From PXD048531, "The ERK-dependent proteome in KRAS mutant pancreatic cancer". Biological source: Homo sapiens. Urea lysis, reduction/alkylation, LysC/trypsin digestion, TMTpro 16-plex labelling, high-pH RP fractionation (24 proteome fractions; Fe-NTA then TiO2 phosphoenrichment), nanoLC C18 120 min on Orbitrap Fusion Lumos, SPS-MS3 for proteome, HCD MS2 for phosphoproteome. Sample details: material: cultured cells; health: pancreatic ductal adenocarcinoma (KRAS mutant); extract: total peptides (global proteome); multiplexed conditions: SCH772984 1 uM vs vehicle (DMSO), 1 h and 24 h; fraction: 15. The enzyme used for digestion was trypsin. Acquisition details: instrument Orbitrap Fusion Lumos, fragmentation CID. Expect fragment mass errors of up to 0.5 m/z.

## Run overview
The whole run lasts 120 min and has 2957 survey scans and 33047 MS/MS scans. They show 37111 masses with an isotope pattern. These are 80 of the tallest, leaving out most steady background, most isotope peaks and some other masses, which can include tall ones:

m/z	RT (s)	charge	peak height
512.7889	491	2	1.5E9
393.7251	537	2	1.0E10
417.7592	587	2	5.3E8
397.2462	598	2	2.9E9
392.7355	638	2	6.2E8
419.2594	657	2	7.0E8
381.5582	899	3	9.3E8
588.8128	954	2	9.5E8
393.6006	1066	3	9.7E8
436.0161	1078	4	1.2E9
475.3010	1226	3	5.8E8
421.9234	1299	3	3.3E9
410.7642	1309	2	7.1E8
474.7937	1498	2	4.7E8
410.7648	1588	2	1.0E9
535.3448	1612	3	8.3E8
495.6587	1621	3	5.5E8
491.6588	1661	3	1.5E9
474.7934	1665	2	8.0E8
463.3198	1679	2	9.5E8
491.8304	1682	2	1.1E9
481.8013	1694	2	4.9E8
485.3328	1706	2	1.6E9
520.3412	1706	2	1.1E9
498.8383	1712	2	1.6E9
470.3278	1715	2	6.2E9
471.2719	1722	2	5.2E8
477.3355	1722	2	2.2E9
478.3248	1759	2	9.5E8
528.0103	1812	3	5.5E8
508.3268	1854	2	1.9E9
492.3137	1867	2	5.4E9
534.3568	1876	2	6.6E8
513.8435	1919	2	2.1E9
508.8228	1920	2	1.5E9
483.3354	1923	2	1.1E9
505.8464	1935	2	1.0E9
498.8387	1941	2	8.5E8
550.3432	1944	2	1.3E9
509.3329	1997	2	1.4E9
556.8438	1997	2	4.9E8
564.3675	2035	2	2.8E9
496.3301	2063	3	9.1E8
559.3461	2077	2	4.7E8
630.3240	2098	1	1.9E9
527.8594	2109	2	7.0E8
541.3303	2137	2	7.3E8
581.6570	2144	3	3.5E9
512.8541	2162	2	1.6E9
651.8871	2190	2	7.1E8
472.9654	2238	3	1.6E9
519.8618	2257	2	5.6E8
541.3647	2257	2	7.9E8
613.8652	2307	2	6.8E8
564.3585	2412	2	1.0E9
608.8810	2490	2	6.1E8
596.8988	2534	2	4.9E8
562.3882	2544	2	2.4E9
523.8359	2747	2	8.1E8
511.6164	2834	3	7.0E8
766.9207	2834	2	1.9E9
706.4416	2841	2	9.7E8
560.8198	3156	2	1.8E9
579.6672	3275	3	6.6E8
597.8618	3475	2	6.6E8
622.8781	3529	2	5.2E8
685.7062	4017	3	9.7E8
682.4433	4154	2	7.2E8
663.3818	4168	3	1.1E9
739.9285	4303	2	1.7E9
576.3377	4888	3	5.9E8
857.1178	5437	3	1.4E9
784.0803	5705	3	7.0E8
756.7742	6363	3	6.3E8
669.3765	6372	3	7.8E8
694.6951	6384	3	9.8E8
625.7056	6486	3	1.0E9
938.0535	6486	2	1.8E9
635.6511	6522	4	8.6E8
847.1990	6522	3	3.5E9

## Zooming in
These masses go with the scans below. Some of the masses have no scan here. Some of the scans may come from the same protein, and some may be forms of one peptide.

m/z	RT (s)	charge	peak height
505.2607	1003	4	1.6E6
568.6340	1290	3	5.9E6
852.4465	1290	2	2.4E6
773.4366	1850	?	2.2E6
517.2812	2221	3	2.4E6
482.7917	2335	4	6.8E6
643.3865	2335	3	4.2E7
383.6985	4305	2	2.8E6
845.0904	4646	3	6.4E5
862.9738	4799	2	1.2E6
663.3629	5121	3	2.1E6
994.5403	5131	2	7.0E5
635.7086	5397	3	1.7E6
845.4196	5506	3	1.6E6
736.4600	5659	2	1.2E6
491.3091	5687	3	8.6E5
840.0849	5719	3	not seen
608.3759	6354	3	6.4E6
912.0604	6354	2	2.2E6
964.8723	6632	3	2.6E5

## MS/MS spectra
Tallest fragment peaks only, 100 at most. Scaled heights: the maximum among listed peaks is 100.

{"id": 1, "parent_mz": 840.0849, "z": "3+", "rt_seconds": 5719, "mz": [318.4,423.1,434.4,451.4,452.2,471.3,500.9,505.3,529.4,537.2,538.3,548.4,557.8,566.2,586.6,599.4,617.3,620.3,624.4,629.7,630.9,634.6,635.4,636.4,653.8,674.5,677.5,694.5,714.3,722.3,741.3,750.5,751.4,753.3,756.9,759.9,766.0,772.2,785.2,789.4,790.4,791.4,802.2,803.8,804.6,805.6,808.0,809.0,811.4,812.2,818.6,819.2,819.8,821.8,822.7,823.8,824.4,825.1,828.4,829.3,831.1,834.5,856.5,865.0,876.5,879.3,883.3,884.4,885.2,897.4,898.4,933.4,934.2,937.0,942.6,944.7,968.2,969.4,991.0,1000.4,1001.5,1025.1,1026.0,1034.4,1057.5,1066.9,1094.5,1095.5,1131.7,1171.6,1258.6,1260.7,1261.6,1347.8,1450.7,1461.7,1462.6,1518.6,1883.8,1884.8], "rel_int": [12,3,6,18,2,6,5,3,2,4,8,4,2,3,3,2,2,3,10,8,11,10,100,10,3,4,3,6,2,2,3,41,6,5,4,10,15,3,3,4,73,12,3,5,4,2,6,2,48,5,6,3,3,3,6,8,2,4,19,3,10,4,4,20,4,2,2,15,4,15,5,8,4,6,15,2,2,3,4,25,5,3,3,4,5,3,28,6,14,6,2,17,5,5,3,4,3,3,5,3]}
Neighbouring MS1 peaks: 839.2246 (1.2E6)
Identified fragments: {"y(3)+": 635.4, "b(5)+": 790.4, "b(12)++": 811.4, "y(4)+": 750.5, "b(7)+": 1000.4, "y(12)++": 865.0, "y(1)+": 451.4, "b(9)+": 1260.7, "b(14)++": 942.6, "y(5)+": 897.4, "b(8)+": 1131.7, "y(3)++": 318.4, "b(5)+ iso1": 791.4, "b(9)++": 630.9, "y(3)+ iso1": 636.4, "y(10)++": 759.9, "b(14)-H2O++": 933.4, "y(8)++": 629.7, "y(2)+": 538.3, "y(9)++": 694.5, "y(4)+ iso1": 751.4, "y(7)+": 1171.6, "b(9)+ iso1": 1261.6, "y(6)+": 1057.5, "y(5)+ iso1": 898.4, "b(7)+ iso1": 1001.5, "b(10)+": 1347.8, "b(11)+": 1461.7, "b(10)++": 674.5, "b(15)++": 991.0, "b(3)+": 620.3, "b(2)+": 505.3, "b(11)+ iso1": 1462.6, "y(8)+": 1258.6, "y(1)+ iso1": 452.2}
Leading candidate: [TMTpro]-EAN[Deamidated]GLPIMESNC[Carbamidomethyl]FDPSK[TMTpro]
ID confidence: 0.98
Source protein: NADH dehydrogenase [ubiquinone] 1 beta subcomplex subunit 11, mitochondrial (NDUFB11, Q9NX14)

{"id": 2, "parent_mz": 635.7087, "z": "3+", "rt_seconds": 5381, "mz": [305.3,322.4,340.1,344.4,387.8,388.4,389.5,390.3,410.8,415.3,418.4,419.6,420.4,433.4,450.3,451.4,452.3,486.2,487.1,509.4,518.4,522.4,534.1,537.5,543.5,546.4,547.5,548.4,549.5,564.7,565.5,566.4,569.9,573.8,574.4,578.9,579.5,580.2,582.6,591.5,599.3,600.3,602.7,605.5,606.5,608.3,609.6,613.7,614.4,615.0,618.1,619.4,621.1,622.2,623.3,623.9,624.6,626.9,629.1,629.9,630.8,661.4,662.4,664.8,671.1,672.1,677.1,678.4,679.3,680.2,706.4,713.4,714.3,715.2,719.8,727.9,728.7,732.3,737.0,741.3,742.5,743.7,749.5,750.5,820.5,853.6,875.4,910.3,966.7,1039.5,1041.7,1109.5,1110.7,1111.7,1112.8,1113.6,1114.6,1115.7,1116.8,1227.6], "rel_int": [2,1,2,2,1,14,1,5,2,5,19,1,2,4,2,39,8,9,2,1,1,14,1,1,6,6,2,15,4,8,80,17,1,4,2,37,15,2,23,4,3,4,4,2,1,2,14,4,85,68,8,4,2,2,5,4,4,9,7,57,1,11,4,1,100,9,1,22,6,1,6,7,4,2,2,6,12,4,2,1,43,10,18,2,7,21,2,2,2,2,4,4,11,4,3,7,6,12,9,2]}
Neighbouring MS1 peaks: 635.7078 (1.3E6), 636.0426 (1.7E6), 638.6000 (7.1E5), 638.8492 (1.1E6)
Identified fragments: {"b(10)++": 671.1, "b(9)++": 614.4, "y(2)+": 565.5, "prec-H2O+++": 629.9, "b(4)+": 742.5, "y(1)+": 451.4, "b(8)++": 578.9, "y(8)++": 582.6, "y(3)+": 678.4, "y(4)+": 749.5, "y(2)+ iso1": 566.4, "y(2)-NH3+": 548.4, "y(3)-NH3+": 661.4, "b(4)+ iso1": 743.7, "b(6)++": 486.2, "y(1)+ iso1": 452.3, "y(5)+": 820.5, "y(3)+ iso1": 679.3, "b(2)+": 546.4, "b(7)++": 543.5, "y(3)-NH3+ iso1": 662.4, "y(2)-NH3+ iso1": 549.5, "y(11)++": 737.0, "y(4)+ iso1": 750.5, "b(9)+": 1227.6}
Leading candidate: [TMTpro]-QLPVPMDAALNK[TMTpro]
ID confidence: 0.99
Source protein: Ubiquitin carboxyl-terminal hydrolase 5 (USP5, P45974)

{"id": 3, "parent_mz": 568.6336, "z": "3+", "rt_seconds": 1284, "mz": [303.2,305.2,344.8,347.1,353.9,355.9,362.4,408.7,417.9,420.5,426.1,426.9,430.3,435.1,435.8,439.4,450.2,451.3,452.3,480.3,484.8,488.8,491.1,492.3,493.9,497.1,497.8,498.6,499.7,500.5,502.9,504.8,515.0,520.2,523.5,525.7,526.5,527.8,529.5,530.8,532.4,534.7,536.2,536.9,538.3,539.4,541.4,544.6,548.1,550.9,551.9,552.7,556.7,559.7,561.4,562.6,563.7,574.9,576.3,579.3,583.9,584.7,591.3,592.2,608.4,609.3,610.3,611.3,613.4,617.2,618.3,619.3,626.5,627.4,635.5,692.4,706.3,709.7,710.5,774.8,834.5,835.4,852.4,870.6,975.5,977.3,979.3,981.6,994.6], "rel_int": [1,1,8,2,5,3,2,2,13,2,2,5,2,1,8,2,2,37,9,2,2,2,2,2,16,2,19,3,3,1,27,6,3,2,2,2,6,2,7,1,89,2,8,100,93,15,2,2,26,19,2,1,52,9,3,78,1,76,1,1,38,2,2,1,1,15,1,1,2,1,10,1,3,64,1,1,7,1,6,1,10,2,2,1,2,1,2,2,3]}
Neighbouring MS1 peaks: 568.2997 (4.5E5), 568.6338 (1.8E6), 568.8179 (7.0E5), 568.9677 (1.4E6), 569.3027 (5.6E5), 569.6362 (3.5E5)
Identified fragments: {"y(2)+": 538.3, "prec-H2O+++": 562.6, "b(8)-H2O++": 574.9, "b(9)++": 627.4, "b(8)++": 583.9, "y(1)+": 451.3, "b(7)++ or b(2)+": 548.1, "b(6)++": 497.8, "y(2)+ iso1": 539.4, "y(3)+": 609.3, "b(5)++": 417.9, "b(3)-NH3+ or b(9)-H2O++": 618.3, "b(5)+": 834.5, "y(1)+ iso1": 452.3, "y(5)++": 435.8, "b(4)+": 706.3, "y(4)+": 710.5, "b(6)+": 994.6, "b(6)-H2O++": 488.8, "b(5)+ iso1": 835.4, "y(3)+ iso1": 610.3}
Leading candidate: [TMTpro]-DQSAQC[Carbamidomethyl]TASK[TMTpro]
ID confidence: 0.99
Source protein: E3 ubiquitin-protein ligase HUWE1 (HUWE1, Q7Z6Z7)

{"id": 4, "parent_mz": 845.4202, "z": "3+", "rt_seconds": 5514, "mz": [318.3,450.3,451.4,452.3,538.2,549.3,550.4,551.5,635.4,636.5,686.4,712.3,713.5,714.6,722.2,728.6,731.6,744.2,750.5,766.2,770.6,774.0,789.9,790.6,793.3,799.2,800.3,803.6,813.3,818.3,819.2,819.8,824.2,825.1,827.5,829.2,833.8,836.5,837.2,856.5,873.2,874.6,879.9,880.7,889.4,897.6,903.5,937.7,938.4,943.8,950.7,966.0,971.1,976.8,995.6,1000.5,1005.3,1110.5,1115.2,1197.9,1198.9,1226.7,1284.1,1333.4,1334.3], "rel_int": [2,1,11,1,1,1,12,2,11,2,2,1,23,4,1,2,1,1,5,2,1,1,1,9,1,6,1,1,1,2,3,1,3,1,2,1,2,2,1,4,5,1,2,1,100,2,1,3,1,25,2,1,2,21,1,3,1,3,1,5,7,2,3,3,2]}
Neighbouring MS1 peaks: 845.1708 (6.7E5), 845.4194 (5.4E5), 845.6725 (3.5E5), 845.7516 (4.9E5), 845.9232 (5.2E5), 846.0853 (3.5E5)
Relative to scan 1, this peptide measures about 16.01 Da heavier. Recurring here: that scan's b(5)+, b(7)+, y(1)+, y(3)+ and y(4)+. Moved by the same mass, divided by the ion's charge: scan 1's b(14)++ to 950.7, y(12)++ to 873.2.
Identified fragments: {"y(1)+": 451.4, "y(3)+": 635.4, "b(5)+": 790.6, "y(12)++": 873.2, "y(4)+": 750.5, "b(7)+": 1000.5, "b(14)++": 950.7, "y(3)+ iso1": 636.5, "y(1)+ iso1": 452.3}
Leading candidate: [TMTpro]-EAN[Deamidated]GLPIM[Oxidation]ESNC[Carbamidomethyl]FDPSK[TMTpro]
ID confidence: 0.70
Source protein: NADH dehydrogenase [ubiquinone] 1 beta subcomplex subunit 11, mitochondrial (NDUFB11, Q9NX14), if the peptide is right

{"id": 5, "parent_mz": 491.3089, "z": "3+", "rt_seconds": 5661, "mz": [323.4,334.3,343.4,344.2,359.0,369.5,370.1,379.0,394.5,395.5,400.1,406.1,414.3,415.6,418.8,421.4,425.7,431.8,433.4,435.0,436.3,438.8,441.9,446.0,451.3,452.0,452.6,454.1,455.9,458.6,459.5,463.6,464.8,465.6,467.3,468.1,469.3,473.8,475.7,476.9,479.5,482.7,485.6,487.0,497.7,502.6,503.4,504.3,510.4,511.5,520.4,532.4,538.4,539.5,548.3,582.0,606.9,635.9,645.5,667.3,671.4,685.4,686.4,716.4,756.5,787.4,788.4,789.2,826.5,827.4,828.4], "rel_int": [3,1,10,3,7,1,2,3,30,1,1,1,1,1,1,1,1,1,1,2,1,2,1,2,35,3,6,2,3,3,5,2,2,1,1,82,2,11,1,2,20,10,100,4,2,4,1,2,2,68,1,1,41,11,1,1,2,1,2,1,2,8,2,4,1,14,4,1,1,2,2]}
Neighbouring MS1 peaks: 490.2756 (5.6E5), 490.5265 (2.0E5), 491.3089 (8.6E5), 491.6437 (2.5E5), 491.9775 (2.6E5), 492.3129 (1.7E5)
Identified fragments: {"prec-H2O+++": 485.6, "b(6)++": 468.1, "b(7)++": 511.5, "y(2)+": 538.4, "y(1)+": 451.3, "b(5)++": 394.5, "b(5)+": 787.4, "y(2)+ iso1": 539.5, "y(3)++": 343.4, "y(3)+": 685.4, "b(5)+ iso1": 788.4, "b(4)+": 716.4, "y(4)++": 379.0, "y(3)+ iso1": 686.4}
Leading candidate: [TMTpro]-NLLAAFSK[TMTpro]
ID confidence: 0.99
Source protein: Cohesin subunit SA-1 (STAG1, Q8WVM7)

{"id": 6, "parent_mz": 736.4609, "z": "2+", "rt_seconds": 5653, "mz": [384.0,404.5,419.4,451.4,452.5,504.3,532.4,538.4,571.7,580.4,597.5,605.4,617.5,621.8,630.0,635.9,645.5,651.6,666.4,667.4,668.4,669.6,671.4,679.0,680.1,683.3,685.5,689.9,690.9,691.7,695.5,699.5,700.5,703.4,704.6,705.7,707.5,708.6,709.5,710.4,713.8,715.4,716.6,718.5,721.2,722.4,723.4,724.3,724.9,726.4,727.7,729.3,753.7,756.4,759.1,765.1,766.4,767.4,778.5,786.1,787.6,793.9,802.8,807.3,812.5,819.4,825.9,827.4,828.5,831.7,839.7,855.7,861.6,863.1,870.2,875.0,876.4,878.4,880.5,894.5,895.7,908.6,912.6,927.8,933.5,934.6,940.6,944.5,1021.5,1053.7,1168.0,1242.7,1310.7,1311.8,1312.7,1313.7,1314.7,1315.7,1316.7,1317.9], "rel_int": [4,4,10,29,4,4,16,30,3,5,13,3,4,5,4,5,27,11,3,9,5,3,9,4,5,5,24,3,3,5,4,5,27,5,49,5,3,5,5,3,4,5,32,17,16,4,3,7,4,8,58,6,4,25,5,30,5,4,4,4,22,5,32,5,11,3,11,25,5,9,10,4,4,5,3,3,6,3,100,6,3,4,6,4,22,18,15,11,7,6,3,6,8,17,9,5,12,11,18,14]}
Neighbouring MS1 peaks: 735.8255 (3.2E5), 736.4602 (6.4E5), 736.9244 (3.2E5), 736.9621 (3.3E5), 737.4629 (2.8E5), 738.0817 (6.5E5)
The same neutral mass as scan 5, at another charge and at about the same time. Shared peaks include that scan's b(4)+, b(5)+, y(1)+, y(2)+ and y(3)+.
Identified fragments: {"prec-H2O++": 727.7, "b(4)+": 716.6, "y(2)+": 538.4, "y(1)+": 451.4, "b(3)+": 645.5, "y(5)+": 827.4, "y(4)+": 756.4, "y(3)+": 685.5, "b(5)+": 787.6, "b(2)+": 532.4, "y(6)+": 940.6, "b(1)+": 419.4, "y(7)+": 1053.7, "b(4)-NH3+": 699.5, "y(5)+ iso1": 828.5, "a(2)+": 504.3, "a(3)+": 617.5, "y(1)+ iso1": 452.5}
Leading candidate: [TMTpro]-NLLAAFSK[TMTpro]
ID confidence: 0.99
Source protein: Cohesin subunit SA-1 (STAG1, Q8WVM7)

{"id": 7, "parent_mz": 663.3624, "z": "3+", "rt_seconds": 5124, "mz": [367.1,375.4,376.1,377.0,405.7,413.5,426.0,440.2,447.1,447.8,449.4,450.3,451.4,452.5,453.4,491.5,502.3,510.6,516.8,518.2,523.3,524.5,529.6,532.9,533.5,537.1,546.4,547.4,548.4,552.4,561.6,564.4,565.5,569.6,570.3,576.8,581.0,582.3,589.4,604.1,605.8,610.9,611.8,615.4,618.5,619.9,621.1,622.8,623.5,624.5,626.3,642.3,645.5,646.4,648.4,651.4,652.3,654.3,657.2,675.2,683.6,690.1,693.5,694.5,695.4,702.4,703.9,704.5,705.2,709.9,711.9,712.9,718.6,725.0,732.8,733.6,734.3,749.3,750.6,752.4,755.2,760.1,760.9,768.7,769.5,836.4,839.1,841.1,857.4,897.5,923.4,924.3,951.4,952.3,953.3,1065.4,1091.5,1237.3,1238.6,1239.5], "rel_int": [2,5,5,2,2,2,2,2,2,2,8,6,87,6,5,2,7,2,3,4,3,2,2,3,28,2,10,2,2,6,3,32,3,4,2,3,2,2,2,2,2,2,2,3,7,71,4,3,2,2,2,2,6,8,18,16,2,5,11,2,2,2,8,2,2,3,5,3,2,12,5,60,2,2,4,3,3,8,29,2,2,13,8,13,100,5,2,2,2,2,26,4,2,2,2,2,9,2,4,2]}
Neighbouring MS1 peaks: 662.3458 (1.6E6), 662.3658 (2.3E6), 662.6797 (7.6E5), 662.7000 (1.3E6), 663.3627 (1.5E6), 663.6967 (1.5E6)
Identified fragments: {"b(12)++": 769.5, "y(1)+": 451.4, "b(9)++": 619.9, "b(11)++": 712.9, "y(2)+": 564.4, "y(4)+": 750.6, "y(7)++": 533.5, "b(6)+": 923.4, "b(10)++": 648.4, "b(8)++ or y(2)-H2O+": 546.4, "b(8)+": 1091.5, "y(5)++": 449.4, "b(4)+": 749.3, "y(3)+": 693.5, "y(1)+ iso1": 452.5, "b(5)+": 836.4, "b(9)+": 1238.6, "b(6)+ iso1": 924.3, "y(2)+ iso1": 565.5, "b(2)+": 548.4, "b(9)+ iso1": 1239.5, "y(3)+ iso1": 694.5}
Leading candidate: [TMTpro]-WGNSSSPAFGELK[TMTpro]
ID confidence: 0.99
Source protein: Methylenetetrahydrofolate reductase (NADPH) (MTHFR, P42898)

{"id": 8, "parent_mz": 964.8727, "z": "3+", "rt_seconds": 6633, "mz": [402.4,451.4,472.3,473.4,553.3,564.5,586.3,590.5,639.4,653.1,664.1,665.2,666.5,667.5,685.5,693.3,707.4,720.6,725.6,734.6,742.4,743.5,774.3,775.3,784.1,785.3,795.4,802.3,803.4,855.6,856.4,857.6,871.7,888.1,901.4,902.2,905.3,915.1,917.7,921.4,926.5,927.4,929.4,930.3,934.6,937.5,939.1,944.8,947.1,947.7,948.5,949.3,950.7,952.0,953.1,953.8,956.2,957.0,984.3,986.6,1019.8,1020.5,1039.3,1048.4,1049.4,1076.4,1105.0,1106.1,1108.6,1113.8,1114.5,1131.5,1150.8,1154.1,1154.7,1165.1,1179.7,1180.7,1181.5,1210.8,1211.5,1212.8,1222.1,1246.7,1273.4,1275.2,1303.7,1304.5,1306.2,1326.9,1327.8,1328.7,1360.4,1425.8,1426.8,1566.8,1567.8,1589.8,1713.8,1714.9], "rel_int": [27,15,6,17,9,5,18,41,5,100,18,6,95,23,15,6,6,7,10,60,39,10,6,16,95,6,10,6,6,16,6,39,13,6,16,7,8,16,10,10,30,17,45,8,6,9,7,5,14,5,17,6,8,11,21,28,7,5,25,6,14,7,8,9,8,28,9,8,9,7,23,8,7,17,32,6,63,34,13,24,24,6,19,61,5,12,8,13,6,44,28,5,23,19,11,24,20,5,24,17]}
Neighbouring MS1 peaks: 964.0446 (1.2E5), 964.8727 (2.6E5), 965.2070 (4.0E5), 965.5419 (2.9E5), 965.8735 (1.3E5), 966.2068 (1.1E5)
Identified fragments: {"b(10)++": 653.1, "b(12)++": 784.1, "b(3)+": 666.5, "y(13)+": 1179.7, "b(11)++": 734.6, "y(14)+": 1326.9, "y(13)++": 590.5, "y(8)+": 742.4, "b(13)++": 857.6, "y(13)+ iso1": 1180.7, "y(10)+": 926.5, "b(18)++": 1076.4, "y(14)+ iso1": 1327.8, "y(4)+": 402.4, "b(16)++": 984.3, "b(21)++": 1210.8, "b(13)+": 1713.8, "b(12)+": 1566.8, "y(23)++": 1114.5, "b(12)+ iso1": 1567.8, "y(15)+": 1425.8, "y(6)+": 586.3, "y(14)++": 664.1, "b(6)+": 948.5, "b(13)+ iso1": 1714.9, "y(5)+": 473.4, "b(20)++": 1154.1, "y(10)+ iso1": 927.4, "y(9)+": 855.6, "y(7)+": 685.5, "b(17)++": 1019.8, "b(10)+": 1304.5, "y(15)+ iso1": 1426.8, "y(8)+ iso1": 743.5, "y(16)++": 795.4, "b(2)+": 553.3, "b(15)++": 934.6, "y(9)+ iso1": 856.4, "y(19)++": 944.8}
Leading candidate: [TMTpro]-TFIPGQGNNAYVFPGVALGVIAGGIR
ID confidence: 0.99
Source protein: NADP-dependent malic enzyme, mitochondrial (ME3, Q16798)

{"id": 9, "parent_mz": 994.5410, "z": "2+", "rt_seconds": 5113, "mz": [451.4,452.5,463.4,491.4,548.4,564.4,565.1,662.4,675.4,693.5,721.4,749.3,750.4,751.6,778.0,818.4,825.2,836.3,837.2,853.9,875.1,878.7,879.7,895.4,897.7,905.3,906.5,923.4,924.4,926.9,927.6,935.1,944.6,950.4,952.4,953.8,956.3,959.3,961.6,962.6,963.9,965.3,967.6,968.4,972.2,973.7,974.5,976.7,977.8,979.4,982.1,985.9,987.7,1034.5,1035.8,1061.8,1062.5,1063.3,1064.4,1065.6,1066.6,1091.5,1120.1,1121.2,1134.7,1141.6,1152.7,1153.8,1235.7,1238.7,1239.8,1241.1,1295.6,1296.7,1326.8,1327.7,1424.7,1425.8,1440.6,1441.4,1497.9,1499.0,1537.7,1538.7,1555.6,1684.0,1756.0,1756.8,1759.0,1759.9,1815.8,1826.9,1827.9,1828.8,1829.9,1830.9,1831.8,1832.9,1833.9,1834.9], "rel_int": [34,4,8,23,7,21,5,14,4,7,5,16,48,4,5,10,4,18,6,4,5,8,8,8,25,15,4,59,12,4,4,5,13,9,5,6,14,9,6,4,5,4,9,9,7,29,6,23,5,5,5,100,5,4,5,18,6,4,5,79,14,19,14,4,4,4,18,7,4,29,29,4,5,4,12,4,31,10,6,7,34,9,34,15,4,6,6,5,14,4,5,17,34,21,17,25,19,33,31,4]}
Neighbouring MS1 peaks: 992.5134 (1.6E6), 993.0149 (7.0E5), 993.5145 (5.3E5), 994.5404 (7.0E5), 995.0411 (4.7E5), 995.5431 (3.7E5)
The same neutral mass as scan 7, at another charge and at about the same time. The peaks in common include that scan's b(2)+, b(6)+, b(8)+, b(9)+, y(1)+, y(2)+, y(3)+ and y(4)+.
Identified fragments: {"prec-H2O++": 985.9, "y(7)+": 1065.6, "b(6)+": 923.4, "y(4)+": 750.4, "y(12)+": 1497.9, "b(12)+": 1537.7, "y(1)+": 451.4, "b(11)+": 1424.7, "b(9)+": 1238.7, "y(9)+": 1239.8, "y(5)+": 897.7, "b(1)+": 491.4, "y(2)+": 564.4, "b(8)+": 1091.5, "y(8)+": 1152.7, "b(12)+ iso1": 1538.7, "y(7)+ iso1": 1066.6, "b(3)+": 662.4, "y(10)+": 1326.8, "b(6)+ iso1": 924.4, "b(11)+ iso1": 1425.8, "b(5)-H2O+": 818.4, "y(12)+ iso1": 1499.0, "a(1)+": 463.4, "b(2)+": 548.4, "y(3)+": 693.5, "y(8)+ iso1": 1153.8, "b(10)+": 1295.6, "y(8)-H2O+": 1134.7, "y(1)+ iso1": 452.5, "y(10)+ iso1": 1327.7, "b(10)+ iso1": 1296.7}
Leading candidate: [TMTpro]-WGNSSSPAFGELK[TMTpro]
ID confidence: 0.99
Source protein: Methylenetetrahydrofolate reductase (NADPH) (MTHFR, P42898)

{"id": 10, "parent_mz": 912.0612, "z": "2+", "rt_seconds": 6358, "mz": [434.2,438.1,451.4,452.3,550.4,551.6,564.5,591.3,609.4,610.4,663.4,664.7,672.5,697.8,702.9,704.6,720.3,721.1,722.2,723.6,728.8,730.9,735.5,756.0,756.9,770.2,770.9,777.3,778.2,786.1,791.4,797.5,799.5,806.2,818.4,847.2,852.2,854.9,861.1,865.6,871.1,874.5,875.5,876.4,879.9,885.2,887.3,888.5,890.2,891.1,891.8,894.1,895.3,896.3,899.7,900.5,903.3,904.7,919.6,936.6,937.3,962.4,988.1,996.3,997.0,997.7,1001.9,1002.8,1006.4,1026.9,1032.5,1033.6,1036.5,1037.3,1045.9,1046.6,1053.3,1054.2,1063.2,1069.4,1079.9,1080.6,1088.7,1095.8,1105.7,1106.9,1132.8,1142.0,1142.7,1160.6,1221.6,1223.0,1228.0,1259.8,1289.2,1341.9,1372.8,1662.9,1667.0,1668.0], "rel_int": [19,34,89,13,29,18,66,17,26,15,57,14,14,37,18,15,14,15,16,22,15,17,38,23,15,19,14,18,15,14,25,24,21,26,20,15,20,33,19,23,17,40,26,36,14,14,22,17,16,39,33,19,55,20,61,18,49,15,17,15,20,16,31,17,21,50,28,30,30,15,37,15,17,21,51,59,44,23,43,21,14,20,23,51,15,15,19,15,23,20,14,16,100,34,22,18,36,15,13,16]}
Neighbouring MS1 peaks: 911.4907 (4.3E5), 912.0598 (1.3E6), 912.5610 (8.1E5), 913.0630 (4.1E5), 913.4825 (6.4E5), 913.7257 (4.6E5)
Identified fragments: {"y(1)+": 451.4, "y(2)+": 564.5, "y(3)+": 663.4, "prec-H2O++": 903.3, "b(4)+": 735.5, "b(7)+": 1032.5, "b(10)+": 1372.8, "b(9)+": 1259.8, "y(4)+": 791.4, "b(8)-H2O+": 1142.7, "y(7)+": 1088.7, "b(8)+": 1160.6, "b(1)+": 434.2, "b(6)+": 919.6, "y(5)+": 904.7, "b(7)+ iso1": 1033.6, "y(1)+ iso1": 452.3}
Leading candidate: [TMTpro]-ETAEALLQVLK[TMTpro]
ID confidence: 0.99
Source protein: Methylenetetrahydrofolate reductase (NADPH) (MTHFR, P42898)

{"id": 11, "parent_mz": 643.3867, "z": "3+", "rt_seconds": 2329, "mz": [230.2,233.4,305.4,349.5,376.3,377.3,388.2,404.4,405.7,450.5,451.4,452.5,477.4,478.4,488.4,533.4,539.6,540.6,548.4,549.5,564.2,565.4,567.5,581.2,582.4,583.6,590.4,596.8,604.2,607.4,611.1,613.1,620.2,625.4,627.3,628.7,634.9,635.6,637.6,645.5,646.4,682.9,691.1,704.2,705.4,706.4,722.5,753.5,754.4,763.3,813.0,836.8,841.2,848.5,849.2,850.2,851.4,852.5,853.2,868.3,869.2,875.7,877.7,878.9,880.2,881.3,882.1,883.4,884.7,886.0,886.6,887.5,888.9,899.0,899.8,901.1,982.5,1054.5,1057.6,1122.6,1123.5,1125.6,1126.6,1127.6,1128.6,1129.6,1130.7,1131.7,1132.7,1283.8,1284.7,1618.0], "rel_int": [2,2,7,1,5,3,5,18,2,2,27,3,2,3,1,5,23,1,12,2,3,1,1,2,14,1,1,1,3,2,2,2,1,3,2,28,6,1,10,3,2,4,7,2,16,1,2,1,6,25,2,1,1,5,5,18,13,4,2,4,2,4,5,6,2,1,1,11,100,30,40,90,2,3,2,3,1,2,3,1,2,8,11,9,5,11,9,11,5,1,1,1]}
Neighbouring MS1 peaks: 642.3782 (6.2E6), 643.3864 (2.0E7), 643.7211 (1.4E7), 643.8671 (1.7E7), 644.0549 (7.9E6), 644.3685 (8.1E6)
Identified fragments: {"y(1)+": 451.4, "y(8)++": 763.3, "y(4)++": 539.6, "b(1)+": 404.4, "y(2)+": 548.4, "prec-H2O+++": 637.6, "b(7)++": 691.1, "a(1)+": 376.3, "y(7)++": 682.9, "y(1)+ iso1": 452.5, "y(5)++": 604.2, "b(2)+": 564.2, "y(3)+": 645.5, "b(4)+": 722.5, "y(2)+ iso1": 549.5}
Leading candidate: [TMTpro]-VC[Carbamidomethyl]ASEK[TMTpro]PPK[TMTpro]
ID confidence: 0.99
Source protein: Ubiquitin carboxyl-terminal hydrolase 5 (USP5, P45974)

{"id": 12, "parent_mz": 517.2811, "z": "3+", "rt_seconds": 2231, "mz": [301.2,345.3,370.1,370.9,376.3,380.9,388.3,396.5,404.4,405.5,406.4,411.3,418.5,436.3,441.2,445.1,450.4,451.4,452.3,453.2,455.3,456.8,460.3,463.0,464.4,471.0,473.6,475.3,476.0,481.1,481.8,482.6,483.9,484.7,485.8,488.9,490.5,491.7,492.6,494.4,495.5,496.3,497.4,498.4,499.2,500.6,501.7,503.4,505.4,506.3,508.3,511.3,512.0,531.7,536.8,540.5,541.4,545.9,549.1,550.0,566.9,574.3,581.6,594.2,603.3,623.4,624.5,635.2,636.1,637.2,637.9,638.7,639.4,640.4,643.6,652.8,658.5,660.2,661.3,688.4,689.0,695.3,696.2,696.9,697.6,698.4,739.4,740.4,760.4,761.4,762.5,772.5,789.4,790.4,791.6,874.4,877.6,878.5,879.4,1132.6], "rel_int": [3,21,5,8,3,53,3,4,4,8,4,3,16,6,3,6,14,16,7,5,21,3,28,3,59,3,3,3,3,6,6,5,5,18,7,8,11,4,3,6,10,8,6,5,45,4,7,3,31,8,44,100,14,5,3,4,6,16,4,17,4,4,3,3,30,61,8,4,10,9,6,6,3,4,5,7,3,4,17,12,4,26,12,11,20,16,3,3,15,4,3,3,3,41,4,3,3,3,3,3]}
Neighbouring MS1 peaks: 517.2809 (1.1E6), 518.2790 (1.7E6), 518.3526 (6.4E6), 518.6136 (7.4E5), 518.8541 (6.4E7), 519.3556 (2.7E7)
Identified fragments: {"prec-H2O+++": 511.3, "y(5)+": 623.4, "b(6)++": 464.4, "y(6)++": 380.9, "y(9)-H2O++": 508.3, "b(5)+": 790.4, "b(8)++": 603.3, "y(4)+": 460.3, "b(6)-H2O++": 455.3, "y(3)+": 345.3, "b(4)+": 661.3, "b(1)+": 418.5, "b(7)++": 545.9, "y(6)+": 760.4, "b(10)++": 688.4, "y(5)+ iso1": 624.5, "b(3)+": 574.3, "b(5)+ iso1": 791.6, "y(6)+ iso1": 761.4, "y(10)+": 1132.6}
Leading candidate: [TMTpro]-IVGSEHYDVAR
ID confidence: 0.99
Source protein: ATP synthase F(1) complex subunit beta, mitochondrial (ATP5F1B, P06576)

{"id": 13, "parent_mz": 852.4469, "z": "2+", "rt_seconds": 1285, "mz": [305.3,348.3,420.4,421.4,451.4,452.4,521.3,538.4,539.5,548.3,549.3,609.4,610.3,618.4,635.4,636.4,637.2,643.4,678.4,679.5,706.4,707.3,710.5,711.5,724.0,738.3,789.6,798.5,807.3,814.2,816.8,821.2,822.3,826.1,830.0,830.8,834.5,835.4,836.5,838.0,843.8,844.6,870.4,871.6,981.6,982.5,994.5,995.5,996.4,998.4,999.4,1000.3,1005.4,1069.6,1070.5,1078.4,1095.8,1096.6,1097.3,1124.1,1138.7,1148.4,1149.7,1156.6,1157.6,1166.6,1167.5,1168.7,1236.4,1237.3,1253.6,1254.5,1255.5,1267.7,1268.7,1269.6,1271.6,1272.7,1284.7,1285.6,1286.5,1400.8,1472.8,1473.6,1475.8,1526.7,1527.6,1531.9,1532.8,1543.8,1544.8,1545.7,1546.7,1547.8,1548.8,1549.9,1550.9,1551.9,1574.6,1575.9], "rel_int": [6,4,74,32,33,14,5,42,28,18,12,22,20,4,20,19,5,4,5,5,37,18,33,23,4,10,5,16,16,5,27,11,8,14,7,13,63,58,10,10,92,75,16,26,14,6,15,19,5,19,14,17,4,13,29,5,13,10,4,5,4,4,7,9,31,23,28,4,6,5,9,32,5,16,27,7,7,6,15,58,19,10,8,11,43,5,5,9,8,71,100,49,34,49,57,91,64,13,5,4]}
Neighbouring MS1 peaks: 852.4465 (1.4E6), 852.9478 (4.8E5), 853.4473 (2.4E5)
The same neutral mass as scan 3, at another charge and at about the same time. Recurring here: that scan's b(4)+, b(5)+, b(6)+, y(1)+, y(2)+, y(3)+ and y(4)+.
Identified fragments: {"prec-H2O++": 843.8, "b(1)+": 420.4, "b(5)+": 834.5, "y(2)+": 538.4, "b(4)+": 706.4, "y(4)+": 710.5, "y(1)+": 451.4, "b(8)+": 1166.6, "y(3)+": 609.4, "b(3)+": 635.4, "y(6)+": 998.4, "b(2)+": 548.3, "b(4)+ iso1": 707.3, "y(9)-NH3+": 1267.7, "y(5)+": 870.4, "b(6)+": 994.5, "y(9)+": 1284.7, "y(6)+ iso1": 999.4, "y(6)-NH3+": 981.6, "y(7)+": 1069.6, "y(8)+": 1156.6, "b(9)+": 1253.6, "y(6)-NH3+ iso1": 982.5, "a(4)+": 678.4, "b(3)-NH3+": 618.4}
Leading candidate: [TMTpro]-DQSAQC[Carbamidomethyl]TASK[TMTpro]
ID confidence: 0.99
Source protein: E3 ubiquitin-protein ligase HUWE1 (HUWE1, Q7Z6Z7)

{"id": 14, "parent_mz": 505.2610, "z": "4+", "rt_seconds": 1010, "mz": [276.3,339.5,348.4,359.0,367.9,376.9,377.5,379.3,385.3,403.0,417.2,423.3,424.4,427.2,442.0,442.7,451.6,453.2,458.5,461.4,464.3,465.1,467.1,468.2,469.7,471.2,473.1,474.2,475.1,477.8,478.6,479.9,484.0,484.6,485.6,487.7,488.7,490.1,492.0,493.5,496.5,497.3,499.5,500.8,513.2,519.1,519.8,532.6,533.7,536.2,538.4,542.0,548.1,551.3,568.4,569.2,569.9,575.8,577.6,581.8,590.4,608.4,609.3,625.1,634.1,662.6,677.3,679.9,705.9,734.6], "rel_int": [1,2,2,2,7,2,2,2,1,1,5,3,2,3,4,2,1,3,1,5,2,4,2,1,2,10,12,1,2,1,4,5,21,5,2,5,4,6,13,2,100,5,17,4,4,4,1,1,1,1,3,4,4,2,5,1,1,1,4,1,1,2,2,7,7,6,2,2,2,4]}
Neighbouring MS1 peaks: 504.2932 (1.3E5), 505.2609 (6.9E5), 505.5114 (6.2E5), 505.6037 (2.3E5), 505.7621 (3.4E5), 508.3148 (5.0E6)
Identified fragments: {"y(10)++": 484.0, "b(11)+++": 471.2, "y(5)+": 551.3}
Leading candidate: [TMTpro]-HADHSSLTLGSGSSTTR
ID confidence: 0.99
Source protein: E3 ubiquitin-protein ligase HUWE1 (HUWE1, Q7Z6Z7)

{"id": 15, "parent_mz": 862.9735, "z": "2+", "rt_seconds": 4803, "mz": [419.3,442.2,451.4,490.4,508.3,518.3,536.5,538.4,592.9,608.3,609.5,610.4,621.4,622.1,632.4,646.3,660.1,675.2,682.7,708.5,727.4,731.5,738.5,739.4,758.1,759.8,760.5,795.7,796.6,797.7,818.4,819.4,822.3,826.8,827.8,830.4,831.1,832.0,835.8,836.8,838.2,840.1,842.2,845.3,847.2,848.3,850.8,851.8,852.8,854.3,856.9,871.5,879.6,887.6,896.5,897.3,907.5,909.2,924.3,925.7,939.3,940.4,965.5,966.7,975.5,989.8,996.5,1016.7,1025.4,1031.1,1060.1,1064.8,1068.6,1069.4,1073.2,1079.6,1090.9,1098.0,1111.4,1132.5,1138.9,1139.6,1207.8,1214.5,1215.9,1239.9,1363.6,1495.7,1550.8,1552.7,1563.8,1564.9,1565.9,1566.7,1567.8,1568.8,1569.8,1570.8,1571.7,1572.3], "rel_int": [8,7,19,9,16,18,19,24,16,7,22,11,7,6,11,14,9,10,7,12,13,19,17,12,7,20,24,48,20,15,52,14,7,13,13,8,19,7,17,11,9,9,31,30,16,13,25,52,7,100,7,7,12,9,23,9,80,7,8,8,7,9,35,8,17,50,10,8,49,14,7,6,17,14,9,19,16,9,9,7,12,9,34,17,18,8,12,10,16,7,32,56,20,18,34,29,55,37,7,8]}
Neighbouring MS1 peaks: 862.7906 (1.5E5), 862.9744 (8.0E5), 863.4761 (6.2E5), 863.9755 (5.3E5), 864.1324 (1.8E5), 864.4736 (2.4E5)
Identified fragments: {"prec-H2O++": 854.3, "b(6)+": 907.5, "y(7)+": 818.4, "y(8)+": 965.5, "y(10)+": 1207.8, "b(5)+": 760.5, "y(9)+": 1079.6, "b(3)+": 518.3, "b(12)+": 1550.8, "b(4)+": 646.3, "y(7)+ iso1": 819.4, "a(6)+": 879.6, "a(3)+": 490.4, "b(2)+": 419.3, "y(8)+ iso1": 966.7, "y(12)++": 682.7}
Leading candidate: [TMTpro]-GGVQNFPQFSALR
ID confidence: 0.99
Source protein: E3 ubiquitin-protein ligase HUWE1 (HUWE1, Q7Z6Z7)

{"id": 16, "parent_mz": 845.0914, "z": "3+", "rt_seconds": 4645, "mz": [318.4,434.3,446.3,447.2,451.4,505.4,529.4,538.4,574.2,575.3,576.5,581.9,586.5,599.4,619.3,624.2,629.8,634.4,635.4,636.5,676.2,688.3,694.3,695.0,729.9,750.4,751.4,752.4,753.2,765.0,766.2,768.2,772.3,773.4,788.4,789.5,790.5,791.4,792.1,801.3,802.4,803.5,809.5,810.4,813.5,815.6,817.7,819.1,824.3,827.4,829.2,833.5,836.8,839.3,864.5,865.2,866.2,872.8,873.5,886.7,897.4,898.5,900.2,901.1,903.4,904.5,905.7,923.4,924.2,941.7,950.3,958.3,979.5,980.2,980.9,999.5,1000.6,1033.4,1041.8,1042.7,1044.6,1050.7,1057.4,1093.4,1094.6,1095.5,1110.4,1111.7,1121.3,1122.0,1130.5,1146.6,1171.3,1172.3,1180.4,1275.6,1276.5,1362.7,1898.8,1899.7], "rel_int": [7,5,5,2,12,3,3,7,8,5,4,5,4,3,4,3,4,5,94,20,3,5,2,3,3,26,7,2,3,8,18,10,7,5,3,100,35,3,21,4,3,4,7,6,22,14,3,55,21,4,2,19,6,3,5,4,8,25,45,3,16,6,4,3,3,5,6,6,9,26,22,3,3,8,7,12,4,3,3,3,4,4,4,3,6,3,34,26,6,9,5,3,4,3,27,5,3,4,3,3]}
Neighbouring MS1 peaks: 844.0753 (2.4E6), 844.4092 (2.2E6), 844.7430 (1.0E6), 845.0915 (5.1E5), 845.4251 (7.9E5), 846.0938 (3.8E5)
Compared with scan 1, this peptide measures about 15.02 Da heavier. Recurring here: that scan's b(2)+, y(1)+, y(2)+, y(3)+, y(4)+, y(5)+, y(6)+ and y(9)++. Shifted by that mass, divided by the ion's charge: that scan's b(8)+ to 1146.6, b(9)+ to 1275.6, b(10)+ to 1362.7, b(12)++ to 819.1, b(14)++ to 950.3.
Identified fragments: {"b(5)+": 789.5, "y(3)+": 635.4, "b(12)++": 819.1, "b(5)+ iso1": 790.5, "y(4)+": 750.4, "y(12)++": 872.8, "b(14)++": 950.3, "y(11)++": 824.3, "y(3)+ iso1": 636.5, "y(5)+": 897.4, "y(11)-H2O++": 815.6, "b(7)+": 999.5, "y(1)+": 451.4, "y(10)++": 768.2, "y(2)+": 538.4, "y(4)+ iso1": 751.4, "y(5)+ iso1": 898.5, "b(9)+": 1275.6, "b(7)+ iso1": 1000.6, "b(10)+": 1362.7, "y(6)+": 1057.4, "b(3)+": 619.3, "y(16)++": 1050.7, "b(6)+": 886.7, "b(8)+": 1146.6, "b(14)+ iso1": 1899.7, "b(2)+": 505.4, "b(14)+": 1898.8, "b(9)+ iso1": 1276.5, "b(4)+": 676.2, "y(9)++": 694.3}
Leading candidate: [TMTpro]-EANGLPIM[Oxidation]ESNC[Carbamidomethyl]FDPSK[TMTpro]
ID confidence: 0.99
Source protein: NADH dehydrogenase [ubiquinone] 1 beta subcomplex subunit 11, mitochondrial (NDUFB11, Q9NX14)

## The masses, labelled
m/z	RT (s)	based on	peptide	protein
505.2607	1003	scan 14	[TMTpro]-HADHSSLTLGSGSSTTR	HUWE1
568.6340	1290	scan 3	[TMTpro]-DQSAQC[Carbamidomethyl]TASK[TMTpro]	HUWE1
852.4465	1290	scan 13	[TMTpro]-DQSAQC[Carbamidomethyl]TASK[TMTpro]	HUWE1
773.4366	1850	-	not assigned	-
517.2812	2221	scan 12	[TMTpro]-IVGSEHYDVAR	ATP5F1B
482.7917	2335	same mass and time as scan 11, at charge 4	[TMTpro]-VC[Carbamidomethyl]ASEK[TMTpro]PPK[TMTpro]	USP5
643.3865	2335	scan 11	[TMTpro]-VC[Carbamidomethyl]ASEK[TMTpro]PPK[TMTpro]	USP5
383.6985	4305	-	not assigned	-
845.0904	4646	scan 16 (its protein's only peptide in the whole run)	[TMTpro]-EANGLPIM[Oxidation]ESNC[Carbamidomethyl]FDPSK[TMTpro]	NDUFB11 (rests on one peptide)
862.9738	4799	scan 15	[TMTpro]-GGVQNFPQFSALR	HUWE1
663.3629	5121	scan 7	[TMTpro]-WGNSSSPAFGELK[TMTpro]	MTHFR
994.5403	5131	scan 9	[TMTpro]-WGNSSSPAFGELK[TMTpro]	MTHFR
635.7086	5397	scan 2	[TMTpro]-QLPVPMDAALNK[TMTpro]	USP5
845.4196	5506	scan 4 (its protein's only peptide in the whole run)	[TMTpro]-EAN[Deamidated]GLPIM[Oxidation]ESNC[Carbamidomethyl]FDPSK[TMTpro] (uncertain)	NDUFB11, if the peptide is right (rests on one peptide)
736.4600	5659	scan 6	[TMTpro]-NLLAAFSK[TMTpro]	STAG1
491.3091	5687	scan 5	[TMTpro]-NLLAAFSK[TMTpro]	STAG1
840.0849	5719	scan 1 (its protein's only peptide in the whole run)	[TMTpro]-EAN[Deamidated]GLPIMESNC[Carbamidomethyl]FDPSK[TMTpro]	NDUFB11 (rests on one peptide)
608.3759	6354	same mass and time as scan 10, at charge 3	[TMTpro]-ETAEALLQVLK[TMTpro]	MTHFR
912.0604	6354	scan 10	[TMTpro]-ETAEALLQVLK[TMTpro]	MTHFR
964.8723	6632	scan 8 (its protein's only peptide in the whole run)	[TMTpro]-TFIPGQGNNAYVFPGVALGVIAGGIR	ME3 (rests on one peptide)

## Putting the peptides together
- Scans 2 and 11: 2 peptides of Ubiquitin carboxyl-terminal hydrolase 5 (USP5, P45974). These scans cover residues 488-499 and 837-845 of its 858 residues.
- Scans 3, 13, 14 and 15: 3 peptides of E3 ubiquitin-protein ligase HUWE1 (HUWE1, Q7Z6Z7). These scans cover residues 1228-1240, 2522-2538 and 2716-2725 of its 4374 residues.
- Scans 7, 9 and 10: 2 peptides of Methylenetetrahydrofolate reductase (NADPH) (MTHFR, P42898). These scans cover residues 389-401 and 520-530 of its 656 residues.